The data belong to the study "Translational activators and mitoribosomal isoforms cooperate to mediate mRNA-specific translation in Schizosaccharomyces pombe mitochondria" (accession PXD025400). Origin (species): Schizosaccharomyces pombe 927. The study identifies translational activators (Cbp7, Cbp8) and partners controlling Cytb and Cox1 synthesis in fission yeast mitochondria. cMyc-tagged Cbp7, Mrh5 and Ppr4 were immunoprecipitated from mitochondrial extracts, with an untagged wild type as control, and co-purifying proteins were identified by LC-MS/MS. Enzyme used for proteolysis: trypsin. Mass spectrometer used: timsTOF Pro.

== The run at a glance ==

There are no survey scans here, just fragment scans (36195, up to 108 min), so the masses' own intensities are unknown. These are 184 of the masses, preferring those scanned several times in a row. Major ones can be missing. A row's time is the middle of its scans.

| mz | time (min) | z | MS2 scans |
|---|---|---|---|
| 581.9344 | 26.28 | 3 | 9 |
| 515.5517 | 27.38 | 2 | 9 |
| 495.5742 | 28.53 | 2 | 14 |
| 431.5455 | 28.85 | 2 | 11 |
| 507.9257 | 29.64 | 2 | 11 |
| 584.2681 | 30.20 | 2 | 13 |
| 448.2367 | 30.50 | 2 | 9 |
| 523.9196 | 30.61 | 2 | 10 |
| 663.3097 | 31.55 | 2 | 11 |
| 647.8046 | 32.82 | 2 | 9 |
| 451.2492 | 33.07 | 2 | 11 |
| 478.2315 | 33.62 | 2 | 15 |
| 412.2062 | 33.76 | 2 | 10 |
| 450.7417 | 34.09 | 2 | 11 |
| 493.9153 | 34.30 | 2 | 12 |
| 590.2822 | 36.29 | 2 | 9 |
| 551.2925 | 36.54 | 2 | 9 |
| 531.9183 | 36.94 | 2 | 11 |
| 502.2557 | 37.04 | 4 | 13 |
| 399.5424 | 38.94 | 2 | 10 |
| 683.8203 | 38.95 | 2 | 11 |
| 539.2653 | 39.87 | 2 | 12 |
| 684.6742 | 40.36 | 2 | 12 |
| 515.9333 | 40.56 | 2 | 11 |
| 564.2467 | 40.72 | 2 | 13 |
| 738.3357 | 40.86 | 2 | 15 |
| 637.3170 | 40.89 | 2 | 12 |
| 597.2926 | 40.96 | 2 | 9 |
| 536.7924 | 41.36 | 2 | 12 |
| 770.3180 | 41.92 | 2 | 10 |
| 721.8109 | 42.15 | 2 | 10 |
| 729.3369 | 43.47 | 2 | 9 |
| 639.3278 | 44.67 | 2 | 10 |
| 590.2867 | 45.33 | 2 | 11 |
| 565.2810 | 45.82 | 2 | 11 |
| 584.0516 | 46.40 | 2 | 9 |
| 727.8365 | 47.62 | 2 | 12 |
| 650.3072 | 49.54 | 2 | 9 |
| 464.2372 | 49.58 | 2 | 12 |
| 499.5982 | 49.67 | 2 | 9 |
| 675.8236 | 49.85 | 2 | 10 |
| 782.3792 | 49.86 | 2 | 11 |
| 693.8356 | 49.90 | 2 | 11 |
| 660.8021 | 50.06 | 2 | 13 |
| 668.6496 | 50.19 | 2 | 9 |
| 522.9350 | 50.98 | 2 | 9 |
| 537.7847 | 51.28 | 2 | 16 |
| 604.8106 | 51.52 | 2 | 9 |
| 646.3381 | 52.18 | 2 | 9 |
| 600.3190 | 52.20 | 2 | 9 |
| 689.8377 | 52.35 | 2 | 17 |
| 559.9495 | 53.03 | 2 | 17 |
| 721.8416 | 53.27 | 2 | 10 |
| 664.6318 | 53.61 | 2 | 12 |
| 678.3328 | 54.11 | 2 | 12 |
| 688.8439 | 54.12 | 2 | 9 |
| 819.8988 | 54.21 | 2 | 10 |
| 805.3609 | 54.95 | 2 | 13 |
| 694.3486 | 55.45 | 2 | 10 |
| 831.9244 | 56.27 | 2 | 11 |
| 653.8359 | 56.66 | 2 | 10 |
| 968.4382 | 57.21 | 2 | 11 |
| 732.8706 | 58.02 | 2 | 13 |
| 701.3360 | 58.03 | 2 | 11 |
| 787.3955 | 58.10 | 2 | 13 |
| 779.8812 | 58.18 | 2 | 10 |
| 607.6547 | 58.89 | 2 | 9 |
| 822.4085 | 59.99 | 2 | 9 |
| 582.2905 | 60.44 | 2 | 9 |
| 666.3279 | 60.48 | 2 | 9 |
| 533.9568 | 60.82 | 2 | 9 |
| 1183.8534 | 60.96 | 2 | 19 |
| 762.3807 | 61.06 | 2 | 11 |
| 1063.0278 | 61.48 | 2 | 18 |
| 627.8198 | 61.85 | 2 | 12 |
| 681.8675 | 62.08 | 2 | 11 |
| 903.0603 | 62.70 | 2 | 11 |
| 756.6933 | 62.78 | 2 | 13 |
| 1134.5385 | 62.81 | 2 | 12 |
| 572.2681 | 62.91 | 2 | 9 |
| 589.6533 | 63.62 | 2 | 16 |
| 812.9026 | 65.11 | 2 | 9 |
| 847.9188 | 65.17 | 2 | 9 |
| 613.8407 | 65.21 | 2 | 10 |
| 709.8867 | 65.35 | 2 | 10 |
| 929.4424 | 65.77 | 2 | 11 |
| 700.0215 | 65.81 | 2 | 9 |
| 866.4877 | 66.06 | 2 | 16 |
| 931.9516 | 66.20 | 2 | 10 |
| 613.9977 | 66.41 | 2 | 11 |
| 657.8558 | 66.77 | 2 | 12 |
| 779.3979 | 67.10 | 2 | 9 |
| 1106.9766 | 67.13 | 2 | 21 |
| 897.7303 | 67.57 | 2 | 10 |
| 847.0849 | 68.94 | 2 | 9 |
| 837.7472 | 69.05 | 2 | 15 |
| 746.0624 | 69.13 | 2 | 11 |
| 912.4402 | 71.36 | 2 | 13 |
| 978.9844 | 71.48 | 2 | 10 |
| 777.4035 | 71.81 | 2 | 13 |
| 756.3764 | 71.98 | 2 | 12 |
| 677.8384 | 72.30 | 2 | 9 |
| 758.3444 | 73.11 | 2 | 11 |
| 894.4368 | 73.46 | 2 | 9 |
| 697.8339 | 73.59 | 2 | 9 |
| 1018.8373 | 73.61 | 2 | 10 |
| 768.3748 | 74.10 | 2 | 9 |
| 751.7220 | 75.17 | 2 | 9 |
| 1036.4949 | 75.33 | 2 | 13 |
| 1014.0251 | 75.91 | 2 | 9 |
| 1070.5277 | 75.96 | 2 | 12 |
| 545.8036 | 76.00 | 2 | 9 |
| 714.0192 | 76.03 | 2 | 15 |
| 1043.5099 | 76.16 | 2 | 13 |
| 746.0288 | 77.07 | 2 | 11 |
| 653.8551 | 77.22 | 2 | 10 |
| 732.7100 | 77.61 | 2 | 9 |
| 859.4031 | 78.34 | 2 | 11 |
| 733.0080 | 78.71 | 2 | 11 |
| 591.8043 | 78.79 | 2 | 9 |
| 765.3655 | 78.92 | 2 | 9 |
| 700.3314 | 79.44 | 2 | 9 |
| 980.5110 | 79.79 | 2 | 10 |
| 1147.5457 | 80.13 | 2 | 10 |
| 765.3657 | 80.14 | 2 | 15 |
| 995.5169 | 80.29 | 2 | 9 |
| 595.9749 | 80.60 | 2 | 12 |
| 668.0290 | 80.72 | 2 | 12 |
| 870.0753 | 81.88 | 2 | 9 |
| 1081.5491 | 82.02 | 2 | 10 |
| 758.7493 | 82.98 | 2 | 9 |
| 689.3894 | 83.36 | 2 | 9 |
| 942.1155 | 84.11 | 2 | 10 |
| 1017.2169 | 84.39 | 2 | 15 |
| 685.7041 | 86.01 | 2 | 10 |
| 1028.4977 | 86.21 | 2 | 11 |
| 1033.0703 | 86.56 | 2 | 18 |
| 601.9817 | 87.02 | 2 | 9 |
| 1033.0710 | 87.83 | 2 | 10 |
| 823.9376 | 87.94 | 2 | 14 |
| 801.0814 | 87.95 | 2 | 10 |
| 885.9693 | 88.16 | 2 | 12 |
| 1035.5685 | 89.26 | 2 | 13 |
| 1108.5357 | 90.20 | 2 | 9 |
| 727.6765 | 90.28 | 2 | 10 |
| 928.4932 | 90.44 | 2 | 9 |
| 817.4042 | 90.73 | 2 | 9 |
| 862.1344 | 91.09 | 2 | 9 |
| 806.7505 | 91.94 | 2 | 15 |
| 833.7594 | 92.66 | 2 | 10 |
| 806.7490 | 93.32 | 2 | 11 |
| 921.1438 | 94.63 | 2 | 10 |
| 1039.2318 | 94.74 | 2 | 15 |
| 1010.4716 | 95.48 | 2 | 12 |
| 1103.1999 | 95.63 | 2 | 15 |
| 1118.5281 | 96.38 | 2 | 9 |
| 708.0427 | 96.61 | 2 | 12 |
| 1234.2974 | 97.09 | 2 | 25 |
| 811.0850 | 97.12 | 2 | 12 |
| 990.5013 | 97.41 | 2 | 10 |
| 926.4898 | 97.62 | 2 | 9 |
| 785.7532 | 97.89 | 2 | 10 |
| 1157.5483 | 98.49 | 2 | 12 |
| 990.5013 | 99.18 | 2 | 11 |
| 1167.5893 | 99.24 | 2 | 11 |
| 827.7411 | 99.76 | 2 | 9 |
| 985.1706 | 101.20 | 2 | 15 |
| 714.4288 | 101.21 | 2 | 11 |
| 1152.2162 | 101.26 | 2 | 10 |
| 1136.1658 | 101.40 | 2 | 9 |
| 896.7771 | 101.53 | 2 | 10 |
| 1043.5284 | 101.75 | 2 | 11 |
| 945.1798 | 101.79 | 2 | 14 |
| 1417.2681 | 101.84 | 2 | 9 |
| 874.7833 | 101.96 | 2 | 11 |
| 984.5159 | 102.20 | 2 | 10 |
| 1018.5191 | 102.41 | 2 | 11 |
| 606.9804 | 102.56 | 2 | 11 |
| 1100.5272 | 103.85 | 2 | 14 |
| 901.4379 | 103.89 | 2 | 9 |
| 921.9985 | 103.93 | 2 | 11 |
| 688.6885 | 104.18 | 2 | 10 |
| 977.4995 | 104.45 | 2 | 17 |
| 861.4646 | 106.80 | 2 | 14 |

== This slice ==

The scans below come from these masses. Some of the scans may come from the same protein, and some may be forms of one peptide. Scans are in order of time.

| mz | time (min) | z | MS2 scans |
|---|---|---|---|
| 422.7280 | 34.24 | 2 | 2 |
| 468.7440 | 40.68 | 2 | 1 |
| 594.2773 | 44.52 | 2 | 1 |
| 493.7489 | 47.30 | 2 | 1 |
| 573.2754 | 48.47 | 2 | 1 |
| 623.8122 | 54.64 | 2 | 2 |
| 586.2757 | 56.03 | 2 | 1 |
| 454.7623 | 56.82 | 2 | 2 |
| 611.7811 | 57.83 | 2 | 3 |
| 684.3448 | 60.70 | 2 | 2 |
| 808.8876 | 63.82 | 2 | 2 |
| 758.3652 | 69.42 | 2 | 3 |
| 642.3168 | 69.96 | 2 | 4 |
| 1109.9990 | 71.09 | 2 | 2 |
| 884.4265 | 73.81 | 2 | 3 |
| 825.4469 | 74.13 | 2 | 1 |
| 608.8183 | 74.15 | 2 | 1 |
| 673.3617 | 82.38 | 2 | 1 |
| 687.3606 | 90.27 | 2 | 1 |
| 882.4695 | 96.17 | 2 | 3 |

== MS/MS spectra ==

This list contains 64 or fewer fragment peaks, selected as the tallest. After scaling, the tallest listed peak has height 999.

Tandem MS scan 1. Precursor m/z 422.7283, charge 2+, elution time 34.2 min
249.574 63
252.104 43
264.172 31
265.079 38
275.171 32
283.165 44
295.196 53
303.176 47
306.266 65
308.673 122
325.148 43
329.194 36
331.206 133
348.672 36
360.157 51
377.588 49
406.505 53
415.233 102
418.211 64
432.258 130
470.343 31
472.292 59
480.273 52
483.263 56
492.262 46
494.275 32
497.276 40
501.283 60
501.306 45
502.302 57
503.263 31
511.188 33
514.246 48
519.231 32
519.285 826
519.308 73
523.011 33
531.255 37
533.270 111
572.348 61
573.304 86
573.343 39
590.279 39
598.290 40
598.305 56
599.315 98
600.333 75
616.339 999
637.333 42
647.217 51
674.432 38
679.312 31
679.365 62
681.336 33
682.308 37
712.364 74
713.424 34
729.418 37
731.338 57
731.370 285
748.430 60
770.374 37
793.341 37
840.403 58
Candidate: IDPSTGVR (confidence 99%)
Source protein: Putative dipeptidyl aminopeptidase C2E11.08 (SPAC2E11.08, O14073)
Ion assignments:
ion	m/z
y6++	308.673
y3+	331.206
y4-NH3+	415.233
y4+	432.258
y5-H2O+	501.283
b5+	514.246
y5+	519.285
y6-NH3+	599.315
y6+	616.339
y7+	731.370

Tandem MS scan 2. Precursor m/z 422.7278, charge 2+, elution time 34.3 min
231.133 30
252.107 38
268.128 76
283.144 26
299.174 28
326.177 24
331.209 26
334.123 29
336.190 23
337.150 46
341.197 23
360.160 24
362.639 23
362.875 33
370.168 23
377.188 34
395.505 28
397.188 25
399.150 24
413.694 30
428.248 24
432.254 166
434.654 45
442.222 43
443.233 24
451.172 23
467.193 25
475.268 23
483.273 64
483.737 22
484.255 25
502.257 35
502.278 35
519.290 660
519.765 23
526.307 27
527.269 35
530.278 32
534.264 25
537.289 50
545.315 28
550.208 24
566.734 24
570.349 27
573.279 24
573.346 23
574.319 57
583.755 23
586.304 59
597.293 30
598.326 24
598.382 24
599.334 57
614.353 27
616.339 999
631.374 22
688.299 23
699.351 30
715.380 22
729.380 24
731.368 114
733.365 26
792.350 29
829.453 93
The same precursor as scan 1 and at about the same time. Recurring here: that scan's y3+, y4+, y5+, y6+ and y7+.
Candidate: IDPSTGVR (confidence 98%)
Source protein: Putative dipeptidyl aminopeptidase C2E11.08 (SPAC2E11.08, O14073)
Ion assignments:
ion	m/z
b3+	326.177
y3+	331.209
y4+	432.254
y5-NH3+	502.257
y5+	519.290
y6-H2O+	598.326
y6+	616.339
y7+	731.368

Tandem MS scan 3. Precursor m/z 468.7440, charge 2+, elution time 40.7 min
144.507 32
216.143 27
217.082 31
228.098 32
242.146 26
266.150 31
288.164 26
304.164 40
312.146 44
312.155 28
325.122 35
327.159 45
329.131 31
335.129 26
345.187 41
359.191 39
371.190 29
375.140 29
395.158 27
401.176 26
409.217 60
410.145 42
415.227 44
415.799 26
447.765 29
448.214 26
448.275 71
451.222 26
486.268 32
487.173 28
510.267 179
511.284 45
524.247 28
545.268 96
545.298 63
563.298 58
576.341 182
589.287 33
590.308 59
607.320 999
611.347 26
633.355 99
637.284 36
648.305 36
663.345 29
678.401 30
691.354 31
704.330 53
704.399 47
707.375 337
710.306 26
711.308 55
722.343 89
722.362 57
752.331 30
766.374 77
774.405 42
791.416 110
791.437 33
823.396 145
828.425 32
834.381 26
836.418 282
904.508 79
Candidate: LTDPTAYR (confidence 99%)
Source protein: Probable NAD-specific glutamate dehydrogenase (gdh2, Q9USN5)
Ion assignments:
ion	m/z
y5++	304.164
b3-H2O+	312.155
y3+	409.217
y4+	510.267
y5+	607.320
y6-H2O+	704.330
y6+	722.343
y7+	823.396

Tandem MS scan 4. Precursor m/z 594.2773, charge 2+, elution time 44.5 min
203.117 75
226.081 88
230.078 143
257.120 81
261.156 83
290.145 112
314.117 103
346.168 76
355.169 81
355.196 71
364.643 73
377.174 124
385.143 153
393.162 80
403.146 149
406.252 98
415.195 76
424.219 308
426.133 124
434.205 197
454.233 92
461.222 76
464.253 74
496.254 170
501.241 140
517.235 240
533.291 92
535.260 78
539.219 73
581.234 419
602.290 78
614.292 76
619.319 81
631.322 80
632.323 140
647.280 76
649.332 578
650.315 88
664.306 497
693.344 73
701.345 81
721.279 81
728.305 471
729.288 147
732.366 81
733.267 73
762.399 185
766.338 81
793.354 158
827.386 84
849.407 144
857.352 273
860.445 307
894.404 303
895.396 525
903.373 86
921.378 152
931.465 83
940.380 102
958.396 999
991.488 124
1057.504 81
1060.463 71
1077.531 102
Candidate: YM(ox)DLPQYNK (confidence 90%)
Source protein: Putative dipeptidyl aminopeptidase C2E11.08 (SPAC2E11.08, O14073)
Ion assignments:
ion	m/z
y2+	261.156
y3+	424.219
b3+	426.133
b4+	539.219
y5+	649.332
Probable co-eluting peptide: MVTEFGM(ox)SDR [z=2] - y2+ 290.145, y5+ 581.234, y6+ 728.305, y7+ 857.352, y8+ 958.396

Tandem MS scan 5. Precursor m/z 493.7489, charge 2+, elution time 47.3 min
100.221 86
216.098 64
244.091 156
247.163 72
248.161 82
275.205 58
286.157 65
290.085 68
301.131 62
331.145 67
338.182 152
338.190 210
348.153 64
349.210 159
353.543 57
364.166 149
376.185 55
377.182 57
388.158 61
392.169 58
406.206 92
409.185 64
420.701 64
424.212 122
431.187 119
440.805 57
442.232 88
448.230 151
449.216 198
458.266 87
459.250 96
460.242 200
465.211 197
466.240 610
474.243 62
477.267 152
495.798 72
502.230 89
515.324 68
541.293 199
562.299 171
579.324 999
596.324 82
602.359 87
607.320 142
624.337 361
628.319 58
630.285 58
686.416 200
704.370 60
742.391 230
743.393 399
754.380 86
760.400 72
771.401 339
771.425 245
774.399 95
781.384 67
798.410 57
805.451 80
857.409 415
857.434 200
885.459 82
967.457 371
Candidate: TNFFQTTK (confidence 99%)
Source protein: Probable NAD-specific glutamate dehydrogenase (gdh2, Q9USN5)
Ion assignments:
ion	m/z
b2+	216.098
y2+	248.161
y3+	349.210
y4-NH3+	460.242
y4+	477.267
y5+	624.337
y6-NH3+	754.380
y6+	771.401
y7+	885.459

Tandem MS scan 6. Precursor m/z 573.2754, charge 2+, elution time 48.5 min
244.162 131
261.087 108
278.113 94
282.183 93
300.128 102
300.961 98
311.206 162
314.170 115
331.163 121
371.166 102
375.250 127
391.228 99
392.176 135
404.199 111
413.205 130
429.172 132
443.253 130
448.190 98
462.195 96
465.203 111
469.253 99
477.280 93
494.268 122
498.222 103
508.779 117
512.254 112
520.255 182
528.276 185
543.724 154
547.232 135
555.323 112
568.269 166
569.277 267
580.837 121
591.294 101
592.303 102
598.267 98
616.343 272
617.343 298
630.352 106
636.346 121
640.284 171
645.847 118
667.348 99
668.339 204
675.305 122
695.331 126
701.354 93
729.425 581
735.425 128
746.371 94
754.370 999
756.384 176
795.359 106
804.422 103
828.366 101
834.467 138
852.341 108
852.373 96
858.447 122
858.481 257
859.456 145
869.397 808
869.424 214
Candidate: LYDSVYTER (confidence 99%)
Source protein: Putative dipeptidyl aminopeptidase C2E11.08 (SPAC2E11.08, O14073)
Ion assignments:
ion	m/z
b3+	392.176
y4+	568.269
y5+	667.348
y6+	754.370
y7-NH3+	852.373
y7+	869.397

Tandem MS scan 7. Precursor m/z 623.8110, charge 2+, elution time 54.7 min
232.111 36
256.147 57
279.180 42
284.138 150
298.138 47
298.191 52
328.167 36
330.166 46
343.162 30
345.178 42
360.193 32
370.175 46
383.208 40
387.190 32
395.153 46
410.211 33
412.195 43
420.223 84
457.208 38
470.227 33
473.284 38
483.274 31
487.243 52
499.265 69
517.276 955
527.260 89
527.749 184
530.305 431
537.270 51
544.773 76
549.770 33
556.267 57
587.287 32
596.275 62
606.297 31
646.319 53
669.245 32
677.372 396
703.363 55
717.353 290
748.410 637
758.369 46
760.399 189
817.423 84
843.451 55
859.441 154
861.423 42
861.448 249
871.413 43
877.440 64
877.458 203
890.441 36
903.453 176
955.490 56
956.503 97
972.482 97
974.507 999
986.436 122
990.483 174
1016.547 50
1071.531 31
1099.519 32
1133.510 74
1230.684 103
Candidate: SANPEAFGLNAR (confidence 99%)
Source protein: Probable NAD-specific glutamate dehydrogenase (gdh2, Q9USN5)
Ion assignments:
ion	m/z
PEA internal	298.138
y3+	360.193
b4+	370.175
y4+	473.284
y5+	530.305
y10++	544.773
y6+	677.372
y7+	748.410
y8-H2O+	859.441
y8+	877.458
y9-H2O+	956.503
y9+	974.507
y10-NH3+	1071.531
Probable co-eluting peptide: SAVETGSVPWSK [z=2] - b4+ 387.190, y3+ 420.223, y4+ 517.276, y7+ 760.399, y8+ 861.448, y9+ 990.483

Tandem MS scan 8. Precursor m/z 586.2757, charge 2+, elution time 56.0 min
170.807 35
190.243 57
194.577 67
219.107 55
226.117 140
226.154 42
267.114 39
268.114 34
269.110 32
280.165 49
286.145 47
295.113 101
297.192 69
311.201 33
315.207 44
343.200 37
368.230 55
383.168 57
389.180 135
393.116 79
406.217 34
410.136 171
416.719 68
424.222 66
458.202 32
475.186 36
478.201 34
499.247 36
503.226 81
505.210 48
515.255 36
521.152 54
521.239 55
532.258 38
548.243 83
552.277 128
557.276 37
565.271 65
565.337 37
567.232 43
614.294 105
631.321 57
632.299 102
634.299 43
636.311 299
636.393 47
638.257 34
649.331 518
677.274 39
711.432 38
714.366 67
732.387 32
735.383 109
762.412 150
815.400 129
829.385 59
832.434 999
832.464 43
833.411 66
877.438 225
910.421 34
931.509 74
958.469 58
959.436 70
Relative to scan 4, this peptide measures about 16.00 Da lighter. The peaks in common include scan 4's y3+ and y5+. Moved by the same mass: scan 4's b3+ to 410.136.
Candidate: YMDLPQYNK (confidence 99%)
Source protein: Putative dipeptidyl aminopeptidase C2E11.08 (SPAC2E11.08, O14073)
Ion assignments:
ion	m/z
a2+	267.114
b2+	295.113
PQY internal	389.180
b3+	410.136
y3+	424.222
PQYN internal	503.226
b4-H2O+	505.210
y4+	552.277
y5-NH3+	632.299
y5+	649.331
y6+	762.412
y7+	877.438

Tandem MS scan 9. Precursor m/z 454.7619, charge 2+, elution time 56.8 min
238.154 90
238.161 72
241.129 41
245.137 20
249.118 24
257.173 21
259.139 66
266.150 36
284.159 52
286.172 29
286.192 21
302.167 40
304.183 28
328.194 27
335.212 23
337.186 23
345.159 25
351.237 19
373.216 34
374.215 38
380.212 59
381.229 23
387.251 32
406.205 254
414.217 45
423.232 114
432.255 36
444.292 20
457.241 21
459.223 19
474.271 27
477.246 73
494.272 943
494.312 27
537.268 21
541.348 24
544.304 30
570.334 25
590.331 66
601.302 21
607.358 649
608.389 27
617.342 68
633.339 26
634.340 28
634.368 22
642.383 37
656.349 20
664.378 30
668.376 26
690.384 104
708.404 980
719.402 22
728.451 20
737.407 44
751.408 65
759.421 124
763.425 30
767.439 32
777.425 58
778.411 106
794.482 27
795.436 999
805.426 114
Candidate: LSTLAFTR (confidence 99%)
Source protein: Probable NAD-specific glutamate dehydrogenase (gdh2, Q9USN5)
Ion assignments:
ion	m/z
y2-NH3+	259.139
b3-H2O+	284.159
b3+	302.167
y5++	304.183
y3-NH3+	406.205
y3+	423.232
y4-NH3+	477.246
y4+	494.272
y5-NH3+	590.331
y5+	607.358
y6-H2O+	690.384
y6+	708.404
y7-H2O+	777.425
y7-NH3+	778.411
y7+	795.436

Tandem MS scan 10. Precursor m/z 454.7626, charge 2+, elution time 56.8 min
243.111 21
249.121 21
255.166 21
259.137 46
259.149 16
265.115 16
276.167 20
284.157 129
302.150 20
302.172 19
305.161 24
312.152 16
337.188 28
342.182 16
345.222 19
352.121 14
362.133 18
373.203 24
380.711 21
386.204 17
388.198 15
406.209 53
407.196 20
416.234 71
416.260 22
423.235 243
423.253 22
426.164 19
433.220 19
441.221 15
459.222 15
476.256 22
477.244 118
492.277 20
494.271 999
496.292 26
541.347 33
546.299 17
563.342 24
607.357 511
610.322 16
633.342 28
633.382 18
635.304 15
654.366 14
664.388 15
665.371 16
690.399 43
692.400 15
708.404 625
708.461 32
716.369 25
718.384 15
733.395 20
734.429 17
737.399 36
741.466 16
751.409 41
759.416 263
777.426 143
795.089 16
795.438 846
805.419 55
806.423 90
The same precursor as scan 9 and at about the same time. Shared peaks include scan 9's b3+, y3+, y4+, y5+, y6+ and y7+.
Candidate: LSTLAFTR (confidence 99%)
Source protein: Probable NAD-specific glutamate dehydrogenase (gdh2, Q9USN5)
Ion assignments:
ion	m/z
y2-NH3+	259.137
y2+	276.167
b3-H2O+	284.157
b3+	302.172
y3-NH3+	406.209
y3+	423.235
y4-H2O+	476.256
y4-NH3+	477.244
y4+	494.271
y5+	607.357
y6-H2O+	690.399
y6+	708.404
y7-H2O+	777.426
y7+	795.438

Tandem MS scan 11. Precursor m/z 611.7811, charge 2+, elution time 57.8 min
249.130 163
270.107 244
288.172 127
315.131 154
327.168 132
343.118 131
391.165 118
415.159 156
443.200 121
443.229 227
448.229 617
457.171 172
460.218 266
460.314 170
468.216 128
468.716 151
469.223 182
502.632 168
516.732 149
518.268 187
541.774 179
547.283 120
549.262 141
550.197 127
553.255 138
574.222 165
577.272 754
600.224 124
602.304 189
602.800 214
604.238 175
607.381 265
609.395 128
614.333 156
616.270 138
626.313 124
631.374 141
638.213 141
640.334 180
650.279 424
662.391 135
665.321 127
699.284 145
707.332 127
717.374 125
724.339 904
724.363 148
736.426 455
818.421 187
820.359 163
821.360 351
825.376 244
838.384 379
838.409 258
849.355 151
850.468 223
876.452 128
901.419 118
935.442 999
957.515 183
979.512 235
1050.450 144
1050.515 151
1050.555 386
Candidate: ATDPNFESWR (confidence 99%)
Source protein: Uncharacterized protein C577.11 (SPBC577.11, Q9USQ8)
Ion assignments:
ion	m/z
b3-H2O+	270.107
y3+	448.229
y7++	468.216
y7++ isotope	468.716
y8-H2O++	516.732
y4+	577.272
y5+	724.339
y6-NH3+	821.360
y6+	838.384
y7+	935.442
y8+	1050.450

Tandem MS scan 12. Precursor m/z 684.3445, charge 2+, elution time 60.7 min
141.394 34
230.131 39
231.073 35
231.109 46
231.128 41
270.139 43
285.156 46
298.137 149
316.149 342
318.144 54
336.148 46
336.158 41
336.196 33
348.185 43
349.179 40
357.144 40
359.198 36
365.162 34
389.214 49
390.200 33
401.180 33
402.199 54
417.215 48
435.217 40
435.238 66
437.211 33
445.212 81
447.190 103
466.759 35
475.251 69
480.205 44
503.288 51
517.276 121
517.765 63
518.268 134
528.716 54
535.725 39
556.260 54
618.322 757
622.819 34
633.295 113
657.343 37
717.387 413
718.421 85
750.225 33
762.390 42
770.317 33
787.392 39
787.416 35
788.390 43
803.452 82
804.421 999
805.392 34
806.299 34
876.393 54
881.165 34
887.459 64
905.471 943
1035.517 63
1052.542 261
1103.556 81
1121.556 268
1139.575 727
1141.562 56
Candidate: VESFTSVTNIDR (confidence 99%)
Source protein: Probable NAD-specific glutamate dehydrogenase (gdh2, Q9USN5)
Ion assignments:
ion	m/z
b3-H2O+	298.137
b3+	316.149
SFT-H2O internal	318.144
SFT internal	336.158
y6++	359.198
SVTN internal	402.199
b4-H2O+	445.212
y4+	517.276
y9-H2O++	517.765
y9-NH3++	518.268
y5+	618.322
b6-H2O+	633.295
y6+	717.387
y7-NH3+	787.392
y7+	804.421
y8-H2O+	887.459
y8+	905.471
y9-NH3+	1035.517
y9+	1052.542
y10-H2O+	1121.556
y10+	1139.575

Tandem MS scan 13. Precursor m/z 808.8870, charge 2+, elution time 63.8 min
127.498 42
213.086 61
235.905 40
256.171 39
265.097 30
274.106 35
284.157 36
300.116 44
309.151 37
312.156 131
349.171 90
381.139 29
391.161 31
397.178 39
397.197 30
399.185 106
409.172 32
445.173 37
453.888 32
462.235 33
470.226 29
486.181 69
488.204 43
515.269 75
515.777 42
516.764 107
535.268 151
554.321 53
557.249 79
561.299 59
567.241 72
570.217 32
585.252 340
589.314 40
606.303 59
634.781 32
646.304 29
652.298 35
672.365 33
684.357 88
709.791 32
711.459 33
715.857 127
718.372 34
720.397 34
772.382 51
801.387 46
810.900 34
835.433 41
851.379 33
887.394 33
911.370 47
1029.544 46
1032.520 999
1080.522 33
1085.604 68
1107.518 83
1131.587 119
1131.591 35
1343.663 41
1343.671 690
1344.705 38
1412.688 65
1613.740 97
Candidate: DASPDVPTDIASVSDK (confidence 90%)
Source protein: Probable NAD-specific glutamate dehydrogenase (gdh2, Q9USN5)
Ion assignments:
ion	m/z
PD internal	213.086
b3+	274.106
PDV internal	312.156
y3+	349.171
SPDV internal	399.185
b5+	486.181
y10++	516.764
y5+	535.268
b6-H2O+	567.241
b6+	585.252
y6+	606.303
y14++	715.857
y10+	1032.520
y11+	1131.591
y13+	1343.671
y14-H2O+	1412.688

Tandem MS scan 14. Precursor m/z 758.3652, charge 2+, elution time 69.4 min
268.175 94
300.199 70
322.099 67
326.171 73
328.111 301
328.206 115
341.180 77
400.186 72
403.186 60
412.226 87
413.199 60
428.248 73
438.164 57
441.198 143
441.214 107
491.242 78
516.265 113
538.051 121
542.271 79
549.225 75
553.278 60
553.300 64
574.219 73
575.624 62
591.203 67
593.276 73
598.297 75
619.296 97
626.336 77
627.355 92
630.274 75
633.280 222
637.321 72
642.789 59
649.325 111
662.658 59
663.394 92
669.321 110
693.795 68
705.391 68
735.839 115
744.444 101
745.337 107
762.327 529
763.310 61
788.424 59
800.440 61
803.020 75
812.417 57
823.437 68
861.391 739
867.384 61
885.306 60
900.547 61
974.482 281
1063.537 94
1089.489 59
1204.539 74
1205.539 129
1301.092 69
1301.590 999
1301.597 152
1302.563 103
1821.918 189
Candidate: TIPDDLVEDEVDR (confidence 99%)
Source protein: Probable NAD-specific glutamate dehydrogenase (gdh2, Q9USN5)
Ion assignments:
ion	m/z
IPD internal	326.171
IPDD internal	441.198
y5+	633.280
b6-H2O+	637.321
y11-NH3++	642.789
y6+	762.327
y7+	861.391
y8+	974.482
y9+	1089.489
y10+	1204.539
y11+	1301.590

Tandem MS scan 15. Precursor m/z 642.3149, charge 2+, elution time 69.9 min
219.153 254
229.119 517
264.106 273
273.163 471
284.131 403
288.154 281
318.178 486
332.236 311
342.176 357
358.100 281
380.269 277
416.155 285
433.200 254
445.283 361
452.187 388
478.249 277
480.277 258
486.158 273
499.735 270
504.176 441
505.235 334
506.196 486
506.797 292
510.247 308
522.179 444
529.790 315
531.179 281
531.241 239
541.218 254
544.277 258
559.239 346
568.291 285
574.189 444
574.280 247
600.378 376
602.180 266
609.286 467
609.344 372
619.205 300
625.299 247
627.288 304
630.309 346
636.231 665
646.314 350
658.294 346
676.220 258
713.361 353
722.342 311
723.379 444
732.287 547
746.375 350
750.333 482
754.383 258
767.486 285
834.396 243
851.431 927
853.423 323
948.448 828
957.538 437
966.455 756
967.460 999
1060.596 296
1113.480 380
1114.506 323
Candidate: GLFDENYNLAK (confidence 90%)
Source protein: Probable NAD-specific glutamate dehydrogenase (gdh2, Q9USN5)
Ion assignments:
ion	m/z
b3+	318.178
b4+	433.200
y4+	445.283
b6-H2O+	658.294
y7-NH3+	834.396
y7+	851.431
y8-H2O+	948.448
y8+	966.455

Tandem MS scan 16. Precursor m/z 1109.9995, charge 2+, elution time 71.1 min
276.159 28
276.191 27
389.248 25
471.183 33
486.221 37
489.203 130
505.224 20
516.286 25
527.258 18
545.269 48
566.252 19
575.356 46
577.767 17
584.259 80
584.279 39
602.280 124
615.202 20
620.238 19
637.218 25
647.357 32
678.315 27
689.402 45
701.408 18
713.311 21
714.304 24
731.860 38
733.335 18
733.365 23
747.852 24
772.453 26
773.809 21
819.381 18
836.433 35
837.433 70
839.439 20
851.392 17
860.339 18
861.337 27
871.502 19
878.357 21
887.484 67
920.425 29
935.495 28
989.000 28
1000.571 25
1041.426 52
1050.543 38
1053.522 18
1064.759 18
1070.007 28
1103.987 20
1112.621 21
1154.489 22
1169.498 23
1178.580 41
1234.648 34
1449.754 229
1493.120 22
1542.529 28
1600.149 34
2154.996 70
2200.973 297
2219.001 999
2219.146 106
Candidate: ASDNTIEM(ox)YQDVM(ox)NSVLTR (confidence 99%)
Source protein: Probable NAD-specific glutamate dehydrogenase (gdh2, Q9USN5)
Ion assignments:
ion	m/z
y3+	389.248
b5-H2O+	471.183
b5+	489.203
y5+	575.356
b6-H2O+	584.259
b6+	602.280
y6+	689.402
b7-H2O+	713.311
b7-NH3+	714.304
y7+	836.433
b8-H2O+	860.339
b8-NH3+	861.337
y8-CH4SO+	871.502
b8+	878.357
y8+	935.495
b9+	1041.426
y9+	1050.543
b10+	1169.498
y10+	1178.580
prec+	2219.001

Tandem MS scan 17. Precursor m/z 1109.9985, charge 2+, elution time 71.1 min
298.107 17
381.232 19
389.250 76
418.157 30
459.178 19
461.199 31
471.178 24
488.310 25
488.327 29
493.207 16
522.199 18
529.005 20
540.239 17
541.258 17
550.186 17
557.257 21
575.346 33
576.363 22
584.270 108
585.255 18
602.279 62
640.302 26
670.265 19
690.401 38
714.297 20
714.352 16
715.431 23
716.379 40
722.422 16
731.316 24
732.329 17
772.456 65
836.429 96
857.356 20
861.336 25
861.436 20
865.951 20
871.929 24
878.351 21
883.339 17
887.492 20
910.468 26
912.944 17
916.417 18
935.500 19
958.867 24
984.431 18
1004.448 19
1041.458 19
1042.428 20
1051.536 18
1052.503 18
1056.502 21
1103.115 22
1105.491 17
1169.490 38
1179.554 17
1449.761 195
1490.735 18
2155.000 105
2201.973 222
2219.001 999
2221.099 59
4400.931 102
The same precursor as scan 16 and at about the same time. Recurring here: that scan's b6+, b8+, b10+, y3+, y5+, y7+ and y8+.
Candidate: ASDNTIEM(ox)YQDVM(ox)NSVLTR (confidence 99%)
Source protein: Probable NAD-specific glutamate dehydrogenase (gdh2, Q9USN5)
Ion assignments:
ion	m/z
y3+	389.250
b5-H2O+	471.178
y4+	488.327
y5+	575.346
b6-H2O+	584.270
b6-NH3+	585.255
b6+	602.279
b7-NH3+	714.297
b7+	731.316
y7+	836.429
b8-NH3+	861.336
b8+	878.351
y15++	916.417
y8+	935.500
b10+	1169.490
prec+	2219.001

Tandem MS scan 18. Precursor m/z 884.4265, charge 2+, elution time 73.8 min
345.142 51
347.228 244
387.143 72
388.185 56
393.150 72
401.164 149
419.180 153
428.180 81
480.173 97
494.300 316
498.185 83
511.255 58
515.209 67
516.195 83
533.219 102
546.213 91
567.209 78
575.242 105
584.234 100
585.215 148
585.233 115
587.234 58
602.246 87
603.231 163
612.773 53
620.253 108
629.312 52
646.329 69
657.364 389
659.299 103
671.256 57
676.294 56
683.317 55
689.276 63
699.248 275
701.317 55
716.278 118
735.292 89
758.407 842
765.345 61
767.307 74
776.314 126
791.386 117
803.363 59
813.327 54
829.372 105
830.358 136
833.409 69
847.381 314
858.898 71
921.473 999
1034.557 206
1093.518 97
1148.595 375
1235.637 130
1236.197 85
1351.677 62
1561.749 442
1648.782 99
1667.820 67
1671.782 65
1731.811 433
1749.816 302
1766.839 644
Candidate: TSTENSNIYTYFVTK (confidence 99%)
Source protein: Probable NAD-specific glutamate dehydrogenase (gdh2, Q9USN5)
Ion assignments:
ion	m/z
TEN internal	345.142
y3+	347.228
b4-H2O+	401.164
b4+	419.180
YTY internal	428.180
y4+	494.300
TYFV internal	511.255
b5-H2O+	515.209
b5-NH3+	516.195
b5+	533.219
b6-H2O+	602.246
b6-NH3+	603.231
b6+	620.253
y5+	657.364
b7-H2O+	716.278
y6+	758.407
b8-H2O+	829.372
b8-NH3+	830.358
b8+	847.381
y7+	921.473
y8+	1034.557
y9+	1148.595
y10+	1235.637
y13-H2O+	1561.749
y14-H2O+	1648.782

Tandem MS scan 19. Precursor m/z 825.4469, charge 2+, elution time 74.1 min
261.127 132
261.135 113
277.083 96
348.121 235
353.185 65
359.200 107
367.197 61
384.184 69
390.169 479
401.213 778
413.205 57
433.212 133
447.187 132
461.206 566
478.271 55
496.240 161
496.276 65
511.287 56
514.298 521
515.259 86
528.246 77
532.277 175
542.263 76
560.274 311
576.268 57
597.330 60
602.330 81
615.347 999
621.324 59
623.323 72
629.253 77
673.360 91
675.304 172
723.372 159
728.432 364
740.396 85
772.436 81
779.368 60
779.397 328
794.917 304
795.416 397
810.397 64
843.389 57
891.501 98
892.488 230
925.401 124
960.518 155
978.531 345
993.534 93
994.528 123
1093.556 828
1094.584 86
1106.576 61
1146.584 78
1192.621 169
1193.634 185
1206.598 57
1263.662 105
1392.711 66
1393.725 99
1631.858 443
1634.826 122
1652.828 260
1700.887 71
Candidate: QQLSSITLPSVEYGK (confidence 90%)
Source protein: Putative dipeptidyl aminopeptidase C2E11.08 (SPAC2E11.08, O14073)
Ion assignments:
ion	m/z
b3-NH3+	353.185
y3+	367.197
y4+	496.240
y11++	597.330
b7-H2O+	740.396
y7+	779.397
y8+	892.488
y9+	993.534
y11+	1193.634
y12-NH3+	1263.662

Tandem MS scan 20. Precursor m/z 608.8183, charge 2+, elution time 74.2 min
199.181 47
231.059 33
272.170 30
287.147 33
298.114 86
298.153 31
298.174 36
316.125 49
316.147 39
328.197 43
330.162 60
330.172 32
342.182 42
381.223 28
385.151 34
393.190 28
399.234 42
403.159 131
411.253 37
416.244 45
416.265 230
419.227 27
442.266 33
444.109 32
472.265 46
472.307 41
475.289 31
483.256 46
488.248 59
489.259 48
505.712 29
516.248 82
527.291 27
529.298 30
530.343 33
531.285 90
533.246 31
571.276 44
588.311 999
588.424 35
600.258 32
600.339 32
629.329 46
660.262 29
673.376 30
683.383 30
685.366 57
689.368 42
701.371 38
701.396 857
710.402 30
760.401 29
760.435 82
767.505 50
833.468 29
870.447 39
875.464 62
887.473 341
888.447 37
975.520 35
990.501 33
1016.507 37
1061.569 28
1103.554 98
Candidate: LSEWIGDALGR (confidence 99%)
Source protein: Putative dipeptidyl aminopeptidase C2E11.08 (SPAC2E11.08, O14073)
Ion assignments:
ion	m/z
y3-NH3+	328.197
b3+	330.162
SEW-H2O internal	385.151
y4-NH3+	399.234
SEW internal	403.159
y4+	416.265
a4+	488.248
b4+	516.248
y5+	531.285
y6-NH3+	571.276
y6+	588.311
b5+	629.329
y7-H2O+	683.383
y7+	701.396
y8-NH3+	870.447
y8+	887.473
y9+	1016.507
y10+	1103.554

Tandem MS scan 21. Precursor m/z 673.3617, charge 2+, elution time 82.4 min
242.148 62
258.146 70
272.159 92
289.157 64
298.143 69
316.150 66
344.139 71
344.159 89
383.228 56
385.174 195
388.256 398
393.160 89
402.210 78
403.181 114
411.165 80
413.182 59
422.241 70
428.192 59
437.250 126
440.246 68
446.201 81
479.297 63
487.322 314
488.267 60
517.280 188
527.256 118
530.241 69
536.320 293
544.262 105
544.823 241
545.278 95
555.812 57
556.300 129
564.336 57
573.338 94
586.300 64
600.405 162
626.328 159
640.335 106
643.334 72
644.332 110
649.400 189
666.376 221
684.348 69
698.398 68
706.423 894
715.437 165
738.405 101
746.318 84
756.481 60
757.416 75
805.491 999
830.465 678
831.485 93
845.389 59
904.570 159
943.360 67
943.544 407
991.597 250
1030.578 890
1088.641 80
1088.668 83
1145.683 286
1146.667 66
Candidate: DSLSLDDIVLQK (confidence 99%)
Source protein: Putative dipeptidyl aminopeptidase C2E11.08 (SPAC2E11.08, O14073)
Ion assignments:
ion	m/z
y2-NH3+	258.146
b3-H2O+	298.143
b3+	316.150
b4-H2O+	385.174
y3+	388.256
b4+	403.181
y4+	487.322
y5+	600.405
y6-NH3+	698.398
y6+	715.437
b7+	746.318
y7+	830.465
y8+	943.544
y9+	1030.578

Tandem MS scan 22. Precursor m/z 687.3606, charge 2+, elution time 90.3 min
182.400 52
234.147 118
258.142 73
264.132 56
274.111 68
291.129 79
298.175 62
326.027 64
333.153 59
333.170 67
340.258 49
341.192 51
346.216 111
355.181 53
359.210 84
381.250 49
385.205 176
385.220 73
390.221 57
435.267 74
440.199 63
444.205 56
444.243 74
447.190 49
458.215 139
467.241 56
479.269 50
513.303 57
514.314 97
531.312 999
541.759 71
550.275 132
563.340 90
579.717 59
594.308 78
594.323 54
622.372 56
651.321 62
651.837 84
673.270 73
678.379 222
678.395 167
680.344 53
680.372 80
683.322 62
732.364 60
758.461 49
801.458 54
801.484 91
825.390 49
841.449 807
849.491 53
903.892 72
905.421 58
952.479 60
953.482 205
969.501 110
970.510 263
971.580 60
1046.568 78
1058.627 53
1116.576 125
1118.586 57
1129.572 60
Candidate: GSIFQYFPSLSK (confidence 99%)
Source protein: Probable NAD-specific glutamate dehydrogenase (gdh2, Q9USN5)
Ion assignments:
ion	m/z
y2+	234.147
b3+	258.142
PSL internal	298.175
PSLS internal	385.205
y5-H2O+	513.303
y5+	531.312
y9-NH3++	550.275
y6+	678.379
b7-H2O+	825.390
y7+	841.449
y8-NH3+	952.479
y8+	969.501
y9+	1116.576

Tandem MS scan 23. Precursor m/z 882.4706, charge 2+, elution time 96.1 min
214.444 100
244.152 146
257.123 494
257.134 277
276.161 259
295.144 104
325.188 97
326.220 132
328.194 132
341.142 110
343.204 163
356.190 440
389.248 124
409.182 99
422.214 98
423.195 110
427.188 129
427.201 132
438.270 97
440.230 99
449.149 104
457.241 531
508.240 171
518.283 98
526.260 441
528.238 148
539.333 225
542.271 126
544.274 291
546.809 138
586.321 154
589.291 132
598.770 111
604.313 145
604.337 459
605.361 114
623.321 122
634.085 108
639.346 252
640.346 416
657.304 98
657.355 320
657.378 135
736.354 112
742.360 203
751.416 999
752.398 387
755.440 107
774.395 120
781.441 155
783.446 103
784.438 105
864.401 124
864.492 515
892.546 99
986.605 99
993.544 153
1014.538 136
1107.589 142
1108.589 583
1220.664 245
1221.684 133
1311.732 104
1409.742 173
Candidate: NAAVTSINELFSQITR (confidence 99%)
Source protein: Probable NAD-specific glutamate dehydrogenase (gdh2, Q9USN5)
Ion assignments:
ion	m/z
b3+	257.123
b4+	356.190
y3+	389.248
b5+	457.241
b6-H2O+	526.260
b6+	544.274
y5-H2O+	586.321
y5+	604.337
b7-H2O+	639.346
b7+	657.355
y6+	751.416
y7+	864.492
y8+	993.544
y9+	1107.589
y10+	1220.664

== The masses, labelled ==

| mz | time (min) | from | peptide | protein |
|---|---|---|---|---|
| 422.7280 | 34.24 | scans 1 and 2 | IDPSTGVR | SPAC2E11.08 |
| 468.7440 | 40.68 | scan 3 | LTDPTAYR | gdh2 |
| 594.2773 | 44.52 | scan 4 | YM(ox)DLPQYNK | SPAC2E11.08 |
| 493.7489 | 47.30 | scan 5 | TNFFQTTK | gdh2 |
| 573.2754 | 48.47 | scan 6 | LYDSVYTER | SPAC2E11.08 |
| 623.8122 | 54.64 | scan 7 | SANPEAFGLNAR | gdh2 |
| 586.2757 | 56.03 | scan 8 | YMDLPQYNK | SPAC2E11.08 |
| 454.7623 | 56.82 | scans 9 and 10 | LSTLAFTR | gdh2 |
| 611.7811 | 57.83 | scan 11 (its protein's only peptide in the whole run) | ATDPNFESWR | SPBC577.11 (rests on one peptide) |
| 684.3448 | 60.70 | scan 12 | VESFTSVTNIDR | gdh2 |
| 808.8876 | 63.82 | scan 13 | DASPDVPTDIASVSDK | gdh2 |
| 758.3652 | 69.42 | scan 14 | TIPDDLVEDEVDR | gdh2 |
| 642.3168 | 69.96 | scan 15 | GLFDENYNLAK | gdh2 |
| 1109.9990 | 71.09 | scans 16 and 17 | ASDNTIEM(ox)YQDVM(ox)NSVLTR | gdh2 |
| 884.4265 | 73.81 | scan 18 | TSTENSNIYTYFVTK | gdh2 |
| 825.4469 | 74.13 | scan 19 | QQLSSITLPSVEYGK | SPAC2E11.08 |
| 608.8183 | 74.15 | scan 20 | LSEWIGDALGR | SPAC2E11.08 |
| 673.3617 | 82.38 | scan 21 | DSLSLDDIVLQK | SPAC2E11.08 |
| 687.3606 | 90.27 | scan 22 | GSIFQYFPSLSK | gdh2 |
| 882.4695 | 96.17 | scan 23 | NAAVTSINELFSQITR | gdh2 |

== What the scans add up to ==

- Scans 1, 2, 4, 6, 8, 19, 20 and 21: 6 peptides of Putative dipeptidyl aminopeptidase C2E11.08 (SPAC2E11.08, O14073). These scans cover residues 53-64, 517-531, 677-694 and 770-788 of its 793 residues.
- Scans 3, 5, 7, 9, 10, 12, 13, 14, 15, 16, 17, 18, 22 and 23: 12 peptides of Probable NAD-specific glutamate dehydrogenase (gdh2, Q9USN5). These scans cover residues 118-130, 218-252, 262-277, 283-301, 326-337, 372-387, 460-467, 558-565 and 617-639 of its 1106 residues.